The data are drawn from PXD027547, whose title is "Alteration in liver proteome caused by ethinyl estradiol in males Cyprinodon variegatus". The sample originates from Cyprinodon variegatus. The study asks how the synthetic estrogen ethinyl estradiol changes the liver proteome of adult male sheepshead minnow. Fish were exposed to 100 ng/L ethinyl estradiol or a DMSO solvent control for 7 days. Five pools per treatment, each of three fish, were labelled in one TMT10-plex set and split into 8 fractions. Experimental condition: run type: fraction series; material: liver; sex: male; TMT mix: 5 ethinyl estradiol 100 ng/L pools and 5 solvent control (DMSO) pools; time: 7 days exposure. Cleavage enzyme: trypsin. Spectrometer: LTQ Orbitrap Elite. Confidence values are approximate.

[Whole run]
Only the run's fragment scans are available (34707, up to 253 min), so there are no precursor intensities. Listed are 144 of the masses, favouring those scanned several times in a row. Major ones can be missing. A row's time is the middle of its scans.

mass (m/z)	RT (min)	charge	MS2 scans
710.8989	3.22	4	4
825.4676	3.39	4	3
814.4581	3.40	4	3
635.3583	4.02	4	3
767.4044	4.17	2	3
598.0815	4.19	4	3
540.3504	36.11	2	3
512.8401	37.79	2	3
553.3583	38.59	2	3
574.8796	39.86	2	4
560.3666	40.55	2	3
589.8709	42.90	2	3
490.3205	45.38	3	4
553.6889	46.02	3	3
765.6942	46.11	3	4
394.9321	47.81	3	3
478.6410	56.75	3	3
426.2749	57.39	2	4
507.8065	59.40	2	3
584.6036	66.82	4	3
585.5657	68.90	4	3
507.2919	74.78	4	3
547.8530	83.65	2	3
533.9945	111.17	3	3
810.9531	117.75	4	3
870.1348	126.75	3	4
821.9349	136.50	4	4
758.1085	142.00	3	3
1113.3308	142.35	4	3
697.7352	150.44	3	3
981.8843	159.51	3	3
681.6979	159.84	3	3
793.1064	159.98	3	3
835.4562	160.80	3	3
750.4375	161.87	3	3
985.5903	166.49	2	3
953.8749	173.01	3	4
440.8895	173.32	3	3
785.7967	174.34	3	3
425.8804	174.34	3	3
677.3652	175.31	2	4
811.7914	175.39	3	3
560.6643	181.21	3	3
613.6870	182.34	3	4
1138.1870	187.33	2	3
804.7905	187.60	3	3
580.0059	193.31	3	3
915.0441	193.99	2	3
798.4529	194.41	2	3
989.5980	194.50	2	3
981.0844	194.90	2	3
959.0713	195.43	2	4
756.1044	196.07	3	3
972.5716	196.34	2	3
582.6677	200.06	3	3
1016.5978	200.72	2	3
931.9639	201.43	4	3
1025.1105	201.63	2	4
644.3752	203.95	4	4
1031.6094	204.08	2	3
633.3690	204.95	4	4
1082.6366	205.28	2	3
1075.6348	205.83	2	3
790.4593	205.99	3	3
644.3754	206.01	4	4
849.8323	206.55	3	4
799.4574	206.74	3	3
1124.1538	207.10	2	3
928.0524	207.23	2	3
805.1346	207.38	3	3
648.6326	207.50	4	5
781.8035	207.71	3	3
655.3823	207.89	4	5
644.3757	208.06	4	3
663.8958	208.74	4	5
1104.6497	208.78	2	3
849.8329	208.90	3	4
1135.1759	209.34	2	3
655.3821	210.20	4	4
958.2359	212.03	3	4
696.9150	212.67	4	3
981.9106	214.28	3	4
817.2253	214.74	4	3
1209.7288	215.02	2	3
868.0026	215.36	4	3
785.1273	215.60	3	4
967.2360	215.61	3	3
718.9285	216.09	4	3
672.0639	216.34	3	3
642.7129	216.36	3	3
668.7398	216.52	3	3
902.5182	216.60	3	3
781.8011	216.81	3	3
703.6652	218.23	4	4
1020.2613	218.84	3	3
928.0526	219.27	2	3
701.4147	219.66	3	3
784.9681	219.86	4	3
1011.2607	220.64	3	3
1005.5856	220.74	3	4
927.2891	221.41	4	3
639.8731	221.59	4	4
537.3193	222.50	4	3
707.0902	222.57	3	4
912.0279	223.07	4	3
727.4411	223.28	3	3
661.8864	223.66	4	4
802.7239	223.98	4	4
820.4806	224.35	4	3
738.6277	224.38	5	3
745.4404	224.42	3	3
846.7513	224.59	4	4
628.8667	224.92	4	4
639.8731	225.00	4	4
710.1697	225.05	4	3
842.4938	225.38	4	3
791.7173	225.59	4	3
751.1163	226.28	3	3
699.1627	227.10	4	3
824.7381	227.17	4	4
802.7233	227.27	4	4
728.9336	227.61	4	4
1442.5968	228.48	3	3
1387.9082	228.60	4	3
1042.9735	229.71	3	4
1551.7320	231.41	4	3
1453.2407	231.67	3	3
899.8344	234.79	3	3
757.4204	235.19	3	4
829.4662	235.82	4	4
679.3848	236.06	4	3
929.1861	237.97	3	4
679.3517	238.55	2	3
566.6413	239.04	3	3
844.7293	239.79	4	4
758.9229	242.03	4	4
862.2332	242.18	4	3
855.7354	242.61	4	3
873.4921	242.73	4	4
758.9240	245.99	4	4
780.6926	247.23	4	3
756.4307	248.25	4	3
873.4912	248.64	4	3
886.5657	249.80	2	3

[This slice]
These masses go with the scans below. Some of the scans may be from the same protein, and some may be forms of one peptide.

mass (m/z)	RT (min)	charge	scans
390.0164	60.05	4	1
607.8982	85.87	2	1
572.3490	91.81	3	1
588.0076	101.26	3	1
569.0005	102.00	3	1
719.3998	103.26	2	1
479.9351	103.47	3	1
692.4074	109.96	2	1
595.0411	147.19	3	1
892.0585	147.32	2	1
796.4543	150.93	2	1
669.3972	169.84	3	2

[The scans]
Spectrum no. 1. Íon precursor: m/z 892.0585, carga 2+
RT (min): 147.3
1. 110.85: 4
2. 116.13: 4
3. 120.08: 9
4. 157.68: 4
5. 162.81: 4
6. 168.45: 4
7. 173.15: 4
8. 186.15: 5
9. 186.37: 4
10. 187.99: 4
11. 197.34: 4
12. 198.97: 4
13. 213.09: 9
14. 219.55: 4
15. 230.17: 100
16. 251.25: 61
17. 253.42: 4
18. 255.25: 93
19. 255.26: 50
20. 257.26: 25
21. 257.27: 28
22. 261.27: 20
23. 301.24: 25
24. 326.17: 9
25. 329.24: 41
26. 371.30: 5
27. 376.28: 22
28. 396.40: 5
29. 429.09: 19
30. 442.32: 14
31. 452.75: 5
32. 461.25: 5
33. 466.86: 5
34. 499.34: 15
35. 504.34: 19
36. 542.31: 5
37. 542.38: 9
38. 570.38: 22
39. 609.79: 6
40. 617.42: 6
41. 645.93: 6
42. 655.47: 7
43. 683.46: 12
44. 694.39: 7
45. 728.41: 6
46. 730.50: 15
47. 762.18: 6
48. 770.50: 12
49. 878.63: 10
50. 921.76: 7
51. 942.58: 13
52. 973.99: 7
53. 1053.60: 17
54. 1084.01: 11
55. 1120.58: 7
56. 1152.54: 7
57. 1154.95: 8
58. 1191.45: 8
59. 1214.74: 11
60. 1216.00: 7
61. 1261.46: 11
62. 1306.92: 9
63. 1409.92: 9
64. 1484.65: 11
Peptide: (tmt)-VLGAISAPDLIQK(tmt)
Match probability: 99%
Source protein: Aminopeptidase (A0A3Q2E5U5)
Identified fragments: tag ion (230.17); b1 (329.24); a1 (301.24); y1 (376.28); b4 (570.38); y2 (504.34); y4 (730.50); b3 (499.34); b2 (442.32); y6 (942.58); b6 (770.50); b5 (683.46); a4 (542.38); internal-PDL (326.17); a5 (655.47); y3 (617.42)

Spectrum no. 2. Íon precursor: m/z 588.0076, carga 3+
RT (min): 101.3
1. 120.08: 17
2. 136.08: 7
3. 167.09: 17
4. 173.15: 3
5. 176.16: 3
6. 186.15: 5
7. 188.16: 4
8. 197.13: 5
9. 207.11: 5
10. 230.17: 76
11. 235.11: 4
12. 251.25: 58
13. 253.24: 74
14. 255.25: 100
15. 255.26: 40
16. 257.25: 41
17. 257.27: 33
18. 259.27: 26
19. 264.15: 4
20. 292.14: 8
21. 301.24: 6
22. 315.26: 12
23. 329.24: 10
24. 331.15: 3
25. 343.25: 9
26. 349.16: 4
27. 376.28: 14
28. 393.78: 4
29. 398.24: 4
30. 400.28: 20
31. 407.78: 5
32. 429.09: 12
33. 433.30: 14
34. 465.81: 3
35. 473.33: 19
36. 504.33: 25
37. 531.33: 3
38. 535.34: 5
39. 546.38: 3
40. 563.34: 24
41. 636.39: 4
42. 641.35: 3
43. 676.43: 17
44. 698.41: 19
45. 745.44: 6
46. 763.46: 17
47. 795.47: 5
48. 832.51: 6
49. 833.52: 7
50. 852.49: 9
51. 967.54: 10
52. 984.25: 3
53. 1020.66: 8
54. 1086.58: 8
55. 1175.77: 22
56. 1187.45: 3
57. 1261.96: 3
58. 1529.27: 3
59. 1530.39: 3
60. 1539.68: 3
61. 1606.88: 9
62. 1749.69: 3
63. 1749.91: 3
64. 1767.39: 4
Peptide: (tmt)-VAYISFGPH(cam)AGK(tmt)
Match probability: 90%
Source protein: Large ribosomal subunit protein eL14 (A0A3Q2DLH5)
Identified fragments: tag ion (230.17); y3 (504.33); b3 (563.34); b2 (400.28); y4 (698.41); imm F (120.08); b5 (763.46); b4 (676.43); y2 (433.30); y1 (376.28); b1 (329.24); b7 (967.54); y6 (852.49); y8 (1086.58); imm Y (136.08); b5-H2O (745.44); a1 (301.24); y5 (795.47); a3 (535.34); y5++ (398.24); internal-GPH(cam) (349.16)

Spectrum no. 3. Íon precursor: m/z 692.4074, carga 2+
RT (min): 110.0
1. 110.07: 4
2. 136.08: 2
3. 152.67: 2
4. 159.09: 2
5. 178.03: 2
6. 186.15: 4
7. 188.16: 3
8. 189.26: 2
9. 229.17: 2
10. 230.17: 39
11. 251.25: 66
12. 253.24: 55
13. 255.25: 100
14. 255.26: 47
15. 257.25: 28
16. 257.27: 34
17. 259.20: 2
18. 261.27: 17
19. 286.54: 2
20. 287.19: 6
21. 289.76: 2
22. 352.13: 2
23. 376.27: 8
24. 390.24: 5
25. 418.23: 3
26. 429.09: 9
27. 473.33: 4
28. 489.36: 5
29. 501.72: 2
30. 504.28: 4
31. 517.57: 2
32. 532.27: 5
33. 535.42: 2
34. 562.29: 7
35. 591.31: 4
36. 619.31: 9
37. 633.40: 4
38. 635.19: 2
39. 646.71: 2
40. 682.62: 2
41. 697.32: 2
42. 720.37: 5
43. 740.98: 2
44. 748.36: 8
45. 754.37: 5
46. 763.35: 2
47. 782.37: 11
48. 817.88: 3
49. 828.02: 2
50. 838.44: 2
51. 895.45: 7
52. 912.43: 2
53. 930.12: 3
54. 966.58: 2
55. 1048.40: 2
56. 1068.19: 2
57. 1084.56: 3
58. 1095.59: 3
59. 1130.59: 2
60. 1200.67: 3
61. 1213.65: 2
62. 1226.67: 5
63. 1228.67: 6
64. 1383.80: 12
Peptide: (tmt)-GMNSYLLK(tmt)
Match probability: 90%
Source protein: Aminopeptidase (A0A3Q2E5U5)
Identified fragments: tag ion (230.17); p (1383.80); b5 (782.37); b4 (619.31); y1 (376.27); b6 (895.45); b1 (287.19); a5 (754.37); b3 (532.27); y2 (489.36); a2 (390.24); a4 (591.31); a3 (504.28); b2 (418.23); y6 (966.58); a1 (259.20); imm Y (136.08)

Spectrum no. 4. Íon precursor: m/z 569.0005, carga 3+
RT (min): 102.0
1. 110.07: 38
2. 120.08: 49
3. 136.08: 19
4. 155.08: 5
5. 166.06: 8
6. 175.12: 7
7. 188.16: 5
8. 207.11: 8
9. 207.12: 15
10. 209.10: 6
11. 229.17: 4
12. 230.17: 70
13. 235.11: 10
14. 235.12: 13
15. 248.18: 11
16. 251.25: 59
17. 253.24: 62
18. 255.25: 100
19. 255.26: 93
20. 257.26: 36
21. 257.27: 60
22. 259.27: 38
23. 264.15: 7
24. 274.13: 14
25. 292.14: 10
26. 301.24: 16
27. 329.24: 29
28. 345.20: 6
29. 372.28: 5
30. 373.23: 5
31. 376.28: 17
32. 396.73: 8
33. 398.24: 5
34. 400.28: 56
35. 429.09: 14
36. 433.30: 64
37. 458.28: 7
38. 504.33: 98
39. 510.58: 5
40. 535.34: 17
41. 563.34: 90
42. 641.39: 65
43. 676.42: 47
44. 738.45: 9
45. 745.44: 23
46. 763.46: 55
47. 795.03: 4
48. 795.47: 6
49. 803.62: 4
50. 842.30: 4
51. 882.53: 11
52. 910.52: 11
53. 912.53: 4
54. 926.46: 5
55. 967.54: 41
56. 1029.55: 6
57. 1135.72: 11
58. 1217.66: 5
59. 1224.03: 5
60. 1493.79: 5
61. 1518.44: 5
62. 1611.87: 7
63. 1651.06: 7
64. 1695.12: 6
Relative to scan 2, the neutral mass is about 57.02 Da lighter. Recurring here: scan 2's b2, b3, b4, b5, b7, y1, y2 and y3. Moved by the same mass: that scan's y4 to 641.39, y5 to 738.45, y6 to 795.47.
Peptide: (tmt)-VAYISFGPHAGK(tmt)
Match probability: 99%
Source protein: Large ribosomal subunit protein eL14 (A0A3Q2DLH5)
Identified fragments: y3 (504.33); b3 (563.34); tag ion (230.17); y4 (641.39); y2 (433.30); b2 (400.28); b5 (763.46); imm F (120.08); b4 (676.42); b7 (967.54); imm H (110.07); b1 (329.24); b5-H2O (745.44); imm Y (136.08); a3 (535.34); y1 (376.28); a1 (301.24); internal-PH-CO (207.12); internal-PH (235.12); b6 (910.52); a6 (882.53); internal-GPH (292.14); internal-AY (235.11); y5 (738.45); internal-AY-CO (207.11); internal-HA (209.10); y6 (795.47); y6++ (398.24); internal-GP (155.08); a2 (372.28)

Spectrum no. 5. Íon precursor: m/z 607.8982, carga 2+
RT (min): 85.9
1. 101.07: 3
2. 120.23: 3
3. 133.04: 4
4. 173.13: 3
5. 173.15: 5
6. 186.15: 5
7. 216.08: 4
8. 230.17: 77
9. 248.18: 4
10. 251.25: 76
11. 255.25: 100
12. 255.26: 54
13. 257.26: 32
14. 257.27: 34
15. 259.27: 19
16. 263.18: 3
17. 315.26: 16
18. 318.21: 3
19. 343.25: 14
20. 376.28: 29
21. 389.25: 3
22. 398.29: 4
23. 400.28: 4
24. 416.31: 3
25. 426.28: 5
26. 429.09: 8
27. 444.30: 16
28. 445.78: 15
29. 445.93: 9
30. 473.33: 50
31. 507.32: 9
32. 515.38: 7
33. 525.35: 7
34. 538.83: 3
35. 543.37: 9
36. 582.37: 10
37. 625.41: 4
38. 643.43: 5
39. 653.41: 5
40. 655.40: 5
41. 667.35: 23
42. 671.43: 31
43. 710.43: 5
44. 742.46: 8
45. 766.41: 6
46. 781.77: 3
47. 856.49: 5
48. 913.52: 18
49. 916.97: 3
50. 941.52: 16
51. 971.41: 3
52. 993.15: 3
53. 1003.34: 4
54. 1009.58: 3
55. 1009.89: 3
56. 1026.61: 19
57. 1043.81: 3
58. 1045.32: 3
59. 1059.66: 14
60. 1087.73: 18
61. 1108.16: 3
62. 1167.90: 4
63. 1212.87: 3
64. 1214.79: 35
Peptide: (tmt)-LTVQAPK(tmt)
Match probability: 80%
Source protein: Insulin-degrading enzyme (A0A3Q2FJJ0), if the peptide is right
Identified fragments: tag ion (230.17); y2 (473.33); p (1214.79); b4 (671.43); y1 (376.28); b2 (444.30); a1 (315.26); b1 (343.25); b3 (543.37); b5 (742.46); a3 (515.38); y4-NH3 (655.40); a4 (643.43); a2 (416.31); imm Q (101.07)

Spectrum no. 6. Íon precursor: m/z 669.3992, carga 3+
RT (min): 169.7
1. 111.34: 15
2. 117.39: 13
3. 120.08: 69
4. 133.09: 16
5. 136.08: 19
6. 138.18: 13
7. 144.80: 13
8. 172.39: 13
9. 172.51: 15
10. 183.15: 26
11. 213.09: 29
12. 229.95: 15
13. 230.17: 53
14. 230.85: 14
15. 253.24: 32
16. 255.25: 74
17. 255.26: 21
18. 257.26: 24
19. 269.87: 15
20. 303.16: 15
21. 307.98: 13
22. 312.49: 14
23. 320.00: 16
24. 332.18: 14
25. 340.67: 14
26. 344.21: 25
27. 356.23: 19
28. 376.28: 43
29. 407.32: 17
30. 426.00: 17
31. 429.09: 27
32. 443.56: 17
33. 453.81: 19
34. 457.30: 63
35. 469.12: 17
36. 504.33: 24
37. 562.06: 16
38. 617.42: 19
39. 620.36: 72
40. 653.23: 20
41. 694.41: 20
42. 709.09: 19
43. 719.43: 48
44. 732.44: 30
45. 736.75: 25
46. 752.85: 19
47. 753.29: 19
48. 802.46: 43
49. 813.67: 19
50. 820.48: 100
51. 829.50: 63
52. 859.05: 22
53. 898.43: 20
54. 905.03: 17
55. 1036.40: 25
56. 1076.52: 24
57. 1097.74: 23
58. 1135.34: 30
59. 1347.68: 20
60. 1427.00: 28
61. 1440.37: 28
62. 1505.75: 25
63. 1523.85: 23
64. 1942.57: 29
Peptide: (tmt)-NLYVTFPIPDLQK(tmt)
Match probability: 99%
Source protein: Insulin-degrading enzyme (A0A3Q2FJJ0)
Identified fragments: b5 (820.48); b3 (620.36); imm F (120.08); y5 (829.50); b2 (457.30); tag ion (230.17); b4 (719.43); b5-H2O (802.46); y1 (376.28); y4 (732.44); b1 (344.21); y2 (504.33); y3 (617.42); imm Y (136.08)

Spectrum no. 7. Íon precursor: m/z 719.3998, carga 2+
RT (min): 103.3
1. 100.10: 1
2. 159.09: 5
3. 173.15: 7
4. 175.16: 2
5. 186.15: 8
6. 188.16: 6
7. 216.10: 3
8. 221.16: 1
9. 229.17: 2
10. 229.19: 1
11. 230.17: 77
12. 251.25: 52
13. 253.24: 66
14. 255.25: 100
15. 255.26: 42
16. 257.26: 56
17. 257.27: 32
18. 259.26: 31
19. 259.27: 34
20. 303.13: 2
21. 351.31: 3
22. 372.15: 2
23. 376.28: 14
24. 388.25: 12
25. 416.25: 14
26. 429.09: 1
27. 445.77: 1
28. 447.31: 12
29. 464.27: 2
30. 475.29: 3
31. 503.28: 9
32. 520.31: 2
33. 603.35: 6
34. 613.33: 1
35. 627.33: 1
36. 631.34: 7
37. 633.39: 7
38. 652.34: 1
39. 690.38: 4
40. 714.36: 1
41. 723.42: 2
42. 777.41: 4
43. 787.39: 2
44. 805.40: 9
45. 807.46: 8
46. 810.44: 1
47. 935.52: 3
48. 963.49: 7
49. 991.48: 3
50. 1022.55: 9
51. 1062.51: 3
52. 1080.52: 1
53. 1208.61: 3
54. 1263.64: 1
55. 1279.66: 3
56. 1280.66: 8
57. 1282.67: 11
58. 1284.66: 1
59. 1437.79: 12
Peptide: (tmt)-WSQSSWAK(tmt)
Match probability: 99%
Source protein: Large ribosomal subunit protein eL14 (A0A3Q2DLH5)
Identified fragments: tag ion (230.17); y1 (376.28); b1 (416.25); y2 (447.31); a1 (388.25); p (1437.79); b2 (503.28); y7 (1022.55); b5 (805.40); y5 (807.46); a6 (963.49); y3 (633.39); b3 (631.34); a3 (603.35); imm W (159.09); a5 (777.41); b6 (991.48); y6 (935.52); b7 (1062.51); a2 (475.29); b5-H2O (787.39); b3-H2O (613.33)

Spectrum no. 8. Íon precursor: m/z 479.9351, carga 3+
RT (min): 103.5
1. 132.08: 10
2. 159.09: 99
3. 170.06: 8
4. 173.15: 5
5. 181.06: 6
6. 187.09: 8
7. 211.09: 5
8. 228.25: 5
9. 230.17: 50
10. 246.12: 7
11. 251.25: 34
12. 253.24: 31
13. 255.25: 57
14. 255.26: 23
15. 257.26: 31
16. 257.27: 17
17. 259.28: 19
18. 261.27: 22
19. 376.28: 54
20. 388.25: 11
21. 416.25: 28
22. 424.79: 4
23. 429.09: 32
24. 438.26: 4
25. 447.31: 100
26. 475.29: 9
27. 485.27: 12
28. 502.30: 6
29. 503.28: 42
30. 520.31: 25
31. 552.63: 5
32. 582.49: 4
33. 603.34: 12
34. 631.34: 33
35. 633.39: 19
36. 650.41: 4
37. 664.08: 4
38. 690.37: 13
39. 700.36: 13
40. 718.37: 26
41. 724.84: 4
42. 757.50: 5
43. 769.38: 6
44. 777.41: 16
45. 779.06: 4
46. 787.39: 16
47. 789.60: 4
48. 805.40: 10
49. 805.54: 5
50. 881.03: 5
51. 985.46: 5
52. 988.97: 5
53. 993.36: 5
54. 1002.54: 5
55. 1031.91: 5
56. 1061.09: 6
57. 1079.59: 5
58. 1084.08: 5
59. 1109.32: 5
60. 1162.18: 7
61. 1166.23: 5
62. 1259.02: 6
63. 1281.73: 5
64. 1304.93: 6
The same neutral mass as scan 7, at another charge and at about the same time. Shared peaks include scan 7's b1, b2, b3, b5, y1, y2 and y3.
Peptide: (tmt)-WSQSSWAK(tmt)
Match probability: 99%
Source protein: Large ribosomal subunit protein eL14 (A0A3Q2DLH5)
Identified fragments: y2 (447.31); imm W (159.09); y1 (376.28); tag ion (230.17); b2 (503.28); b3 (631.34); b1 (416.25); b4 (718.37); y3 (633.39); b5-H2O (787.39); a5 (777.41); b4-H2O (700.36); a4 (690.37); b2-H2O (485.27); a3 (603.34); a1 (388.25); b5 (805.40); a2 (475.29)

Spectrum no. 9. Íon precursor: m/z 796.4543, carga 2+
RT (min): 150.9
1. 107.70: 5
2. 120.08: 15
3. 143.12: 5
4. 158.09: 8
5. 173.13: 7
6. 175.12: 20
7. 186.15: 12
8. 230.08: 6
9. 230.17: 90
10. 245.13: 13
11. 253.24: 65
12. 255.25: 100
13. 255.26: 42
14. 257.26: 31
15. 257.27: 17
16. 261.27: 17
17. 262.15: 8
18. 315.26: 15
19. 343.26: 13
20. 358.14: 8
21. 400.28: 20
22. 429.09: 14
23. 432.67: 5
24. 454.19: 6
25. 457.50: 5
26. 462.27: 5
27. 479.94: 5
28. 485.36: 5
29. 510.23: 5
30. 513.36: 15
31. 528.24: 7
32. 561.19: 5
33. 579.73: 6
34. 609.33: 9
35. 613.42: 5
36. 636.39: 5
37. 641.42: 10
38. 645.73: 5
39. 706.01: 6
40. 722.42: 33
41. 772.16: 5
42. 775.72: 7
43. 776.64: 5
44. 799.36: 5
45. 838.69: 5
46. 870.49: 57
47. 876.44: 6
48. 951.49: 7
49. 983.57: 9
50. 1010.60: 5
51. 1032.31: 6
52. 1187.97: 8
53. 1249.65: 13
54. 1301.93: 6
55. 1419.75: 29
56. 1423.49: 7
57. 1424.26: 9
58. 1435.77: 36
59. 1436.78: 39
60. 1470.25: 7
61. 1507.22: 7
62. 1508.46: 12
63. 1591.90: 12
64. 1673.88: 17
Peptide: (tmt)-LGLQNDLFSLSR
Match probability: 99%
Source protein: Aminopeptidase (A0A3Q2E5U5)
Identified fragments: tag ion (230.17); b6 (870.49); y6 (722.42); y1 (175.12); b2 (400.28); a1 (315.26); b3 (513.36); imm F (120.08); y2-NH3 (245.13); y11 (1249.65); b1 (343.26); p (1591.90); b4 (641.42); b7 (983.57); y5 (609.33); internal-QND (358.14); y1-NH3 (158.09); y2 (262.15); y8 (951.49); a3 (485.36); a4 (613.42); y4 (462.27)

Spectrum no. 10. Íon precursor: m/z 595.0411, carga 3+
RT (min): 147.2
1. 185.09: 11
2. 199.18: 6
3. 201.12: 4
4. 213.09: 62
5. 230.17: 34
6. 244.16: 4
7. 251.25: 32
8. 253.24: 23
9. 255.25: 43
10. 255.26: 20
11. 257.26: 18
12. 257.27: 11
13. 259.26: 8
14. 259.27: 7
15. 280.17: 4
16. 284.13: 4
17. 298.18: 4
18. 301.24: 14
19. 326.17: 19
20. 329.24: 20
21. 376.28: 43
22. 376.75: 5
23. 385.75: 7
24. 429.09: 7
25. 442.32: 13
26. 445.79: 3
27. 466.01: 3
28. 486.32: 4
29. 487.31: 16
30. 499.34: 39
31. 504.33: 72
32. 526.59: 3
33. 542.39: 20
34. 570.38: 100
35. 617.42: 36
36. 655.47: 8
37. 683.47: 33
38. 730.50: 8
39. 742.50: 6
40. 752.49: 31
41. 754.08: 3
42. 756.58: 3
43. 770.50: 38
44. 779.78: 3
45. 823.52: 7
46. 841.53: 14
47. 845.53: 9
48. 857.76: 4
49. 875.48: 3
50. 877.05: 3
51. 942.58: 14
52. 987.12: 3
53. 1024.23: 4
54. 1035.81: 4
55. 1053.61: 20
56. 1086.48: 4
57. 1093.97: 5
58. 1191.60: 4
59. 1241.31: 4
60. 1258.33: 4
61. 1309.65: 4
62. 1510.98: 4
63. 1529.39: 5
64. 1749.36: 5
Same neutral mass as scan 1, in a different charge state and at about the same time. The peaks in common include that scan's b4, b5, b6, y1, y2, y3, y4 and y6.
Peptide: (tmt)-VLGAISAPDLIQK(tmt)
Match probability: 99%
Source protein: Aminopeptidase (A0A3Q2E5U5)
Identified fragments: b4 (570.38); y2 (504.33); internal-PD (213.09); y1 (376.28); b3 (499.34); b6 (770.50); y3 (617.42); tag ion (230.17); b5 (683.47); b6-H2O (752.49); a4 (542.39); b9 (1053.61); b1 (329.24); internal-PDL (326.17); y2-NH3 (487.31); b7 (841.53); a1 (301.24); y6 (942.58); b2 (442.32); internal-PD-CO (185.09); y5 (845.53); a5 (655.47); y4 (730.50); b7-H2O (823.52); a6 (742.50); internal-APD (284.13); internal-IS (201.12); y2-H2O (486.32); y2-NH3++ (244.16)

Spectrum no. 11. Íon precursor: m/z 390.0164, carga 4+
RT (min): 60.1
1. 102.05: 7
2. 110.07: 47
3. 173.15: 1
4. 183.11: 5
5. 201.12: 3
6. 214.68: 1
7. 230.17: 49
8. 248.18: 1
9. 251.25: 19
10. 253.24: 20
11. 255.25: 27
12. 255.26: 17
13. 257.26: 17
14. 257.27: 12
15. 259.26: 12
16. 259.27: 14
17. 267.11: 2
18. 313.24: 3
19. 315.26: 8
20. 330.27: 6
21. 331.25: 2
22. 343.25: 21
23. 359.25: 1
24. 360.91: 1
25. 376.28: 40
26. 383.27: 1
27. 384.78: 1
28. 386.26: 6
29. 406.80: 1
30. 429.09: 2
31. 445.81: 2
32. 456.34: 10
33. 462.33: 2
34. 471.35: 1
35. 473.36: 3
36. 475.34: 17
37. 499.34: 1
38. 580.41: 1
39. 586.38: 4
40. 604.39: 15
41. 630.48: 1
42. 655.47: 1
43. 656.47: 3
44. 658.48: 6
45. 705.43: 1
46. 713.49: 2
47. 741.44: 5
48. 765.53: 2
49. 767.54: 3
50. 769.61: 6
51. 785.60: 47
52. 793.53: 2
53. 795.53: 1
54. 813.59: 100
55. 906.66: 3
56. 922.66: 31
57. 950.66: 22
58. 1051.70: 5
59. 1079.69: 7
Peptide: (tmt)-IIK(tmt)HEVK(tmt) with an M+3 precursor
Match probability: 99%
Source protein: Large ribosomal subunit protein eL14 (A0A3Q2DLH5)
Identified fragments: b3 (813.59); tag ion (230.17); imm H (110.07); a3 (785.60); y1 (376.28); a4 (922.66); b4 (950.66); b1 (343.25); y2 (475.34); y3 (604.39); b2 (456.34); a1 (315.26); imm E (102.05); b5 (1079.69); y4 (741.44); a5 (1051.70); y3-H2O (586.38); internal-HE (267.11); y1-NH3 (359.25); internal-IK(tmt) (471.35)

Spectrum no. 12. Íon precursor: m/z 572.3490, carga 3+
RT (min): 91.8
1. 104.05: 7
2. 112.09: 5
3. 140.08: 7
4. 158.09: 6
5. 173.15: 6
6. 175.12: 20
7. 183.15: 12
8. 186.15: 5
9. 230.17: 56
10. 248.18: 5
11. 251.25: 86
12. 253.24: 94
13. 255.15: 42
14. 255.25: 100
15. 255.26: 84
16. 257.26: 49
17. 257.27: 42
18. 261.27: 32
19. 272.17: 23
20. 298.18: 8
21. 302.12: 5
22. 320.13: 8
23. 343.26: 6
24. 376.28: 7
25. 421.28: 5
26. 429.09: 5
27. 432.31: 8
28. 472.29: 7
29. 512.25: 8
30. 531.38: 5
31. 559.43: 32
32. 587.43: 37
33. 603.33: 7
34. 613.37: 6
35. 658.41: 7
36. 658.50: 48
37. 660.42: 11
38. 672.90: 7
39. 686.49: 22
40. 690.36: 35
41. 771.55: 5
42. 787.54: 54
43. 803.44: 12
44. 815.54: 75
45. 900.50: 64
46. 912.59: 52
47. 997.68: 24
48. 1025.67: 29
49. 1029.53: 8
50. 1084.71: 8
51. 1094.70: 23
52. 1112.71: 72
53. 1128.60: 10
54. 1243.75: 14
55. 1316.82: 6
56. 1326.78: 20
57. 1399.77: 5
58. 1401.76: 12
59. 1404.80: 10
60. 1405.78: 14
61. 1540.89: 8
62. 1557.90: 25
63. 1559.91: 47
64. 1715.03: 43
Peptide: (tmt)-K(tmt)VEPISMTVPR
Match probability: 99%
Source protein: Coronin, actin binding protein, 1B (A0A3Q2FYQ0)
Identified fragments: b3 (815.54); b6 (1112.71); y8 (900.50); tag ion (230.17); a3 (787.54); b4 (912.59); a2 (658.50); p (1715.03); y2-NH3 (255.15); b1 (587.43); y6 (690.36); a1 (559.43); b5 (1025.67); a5 (997.68); y2 (272.17); b6-H2O (1094.70); b2 (686.49); y1 (175.12); b8-H2O (1326.78); b7 (1243.75); y7 (803.44); y10 (1128.60); internal-PIS (298.18); a6 (1084.71); y9 (1029.53); internal-SMT (320.13); y4 (472.29); y5 (603.33); b8++ (672.90); imm M (104.05); b7-H2O++ (613.37); y1-NH3 (158.09); internal-SMT-H2O (302.12); imm R-NH3 (112.09)

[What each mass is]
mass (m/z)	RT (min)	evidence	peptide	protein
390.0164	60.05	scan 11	(tmt)-IIK(tmt)HEVK(tmt) with an M+3 precursor	Large ribosomal subunit protein eL14 (A0A3Q2DLH5)
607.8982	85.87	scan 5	(tmt)-LTVQAPK(tmt) (uncertain)	Insulin-degrading enzyme (A0A3Q2FJJ0), if the peptide is right
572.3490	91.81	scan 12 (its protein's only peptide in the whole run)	(tmt)-K(tmt)VEPISMTVPR	Coronin, actin binding protein, 1B (A0A3Q2FYQ0) (rests on one peptide)
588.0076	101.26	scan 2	(tmt)-VAYISFGPH(cam)AGK(tmt)	Large ribosomal subunit protein eL14 (A0A3Q2DLH5)
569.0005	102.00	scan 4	(tmt)-VAYISFGPHAGK(tmt)	Large ribosomal subunit protein eL14 (A0A3Q2DLH5)
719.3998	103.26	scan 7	(tmt)-WSQSSWAK(tmt)	Large ribosomal subunit protein eL14 (A0A3Q2DLH5)
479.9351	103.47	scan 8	(tmt)-WSQSSWAK(tmt)	Large ribosomal subunit protein eL14 (A0A3Q2DLH5)
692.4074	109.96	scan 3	(tmt)-GMNSYLLK(tmt)	Aminopeptidase (A0A3Q2E5U5)
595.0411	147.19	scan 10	(tmt)-VLGAISAPDLIQK(tmt)	Aminopeptidase (A0A3Q2E5U5)
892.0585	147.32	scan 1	(tmt)-VLGAISAPDLIQK(tmt)	Aminopeptidase (A0A3Q2E5U5)
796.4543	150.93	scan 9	(tmt)-LGLQNDLFSLSR	Aminopeptidase (A0A3Q2E5U5)
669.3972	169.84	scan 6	(tmt)-NLYVTFPIPDLQK(tmt)	Insulin-degrading enzyme (A0A3Q2FJJ0)

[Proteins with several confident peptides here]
- Scans 1, 3, 9 and 10: 3 peptides of Aminopeptidase (A0A3Q2E5U5). These scans cover residues 475-482, 631-642 and 797-809 of its 932 residues.
- Scans 2, 4, 7, 8 and 11: 3 peptides of Large ribosomal subunit protein eL14 (A0A3Q2DLH5). These scans cover residues 19-30, 93-100 and 129-135 of its 144 residues.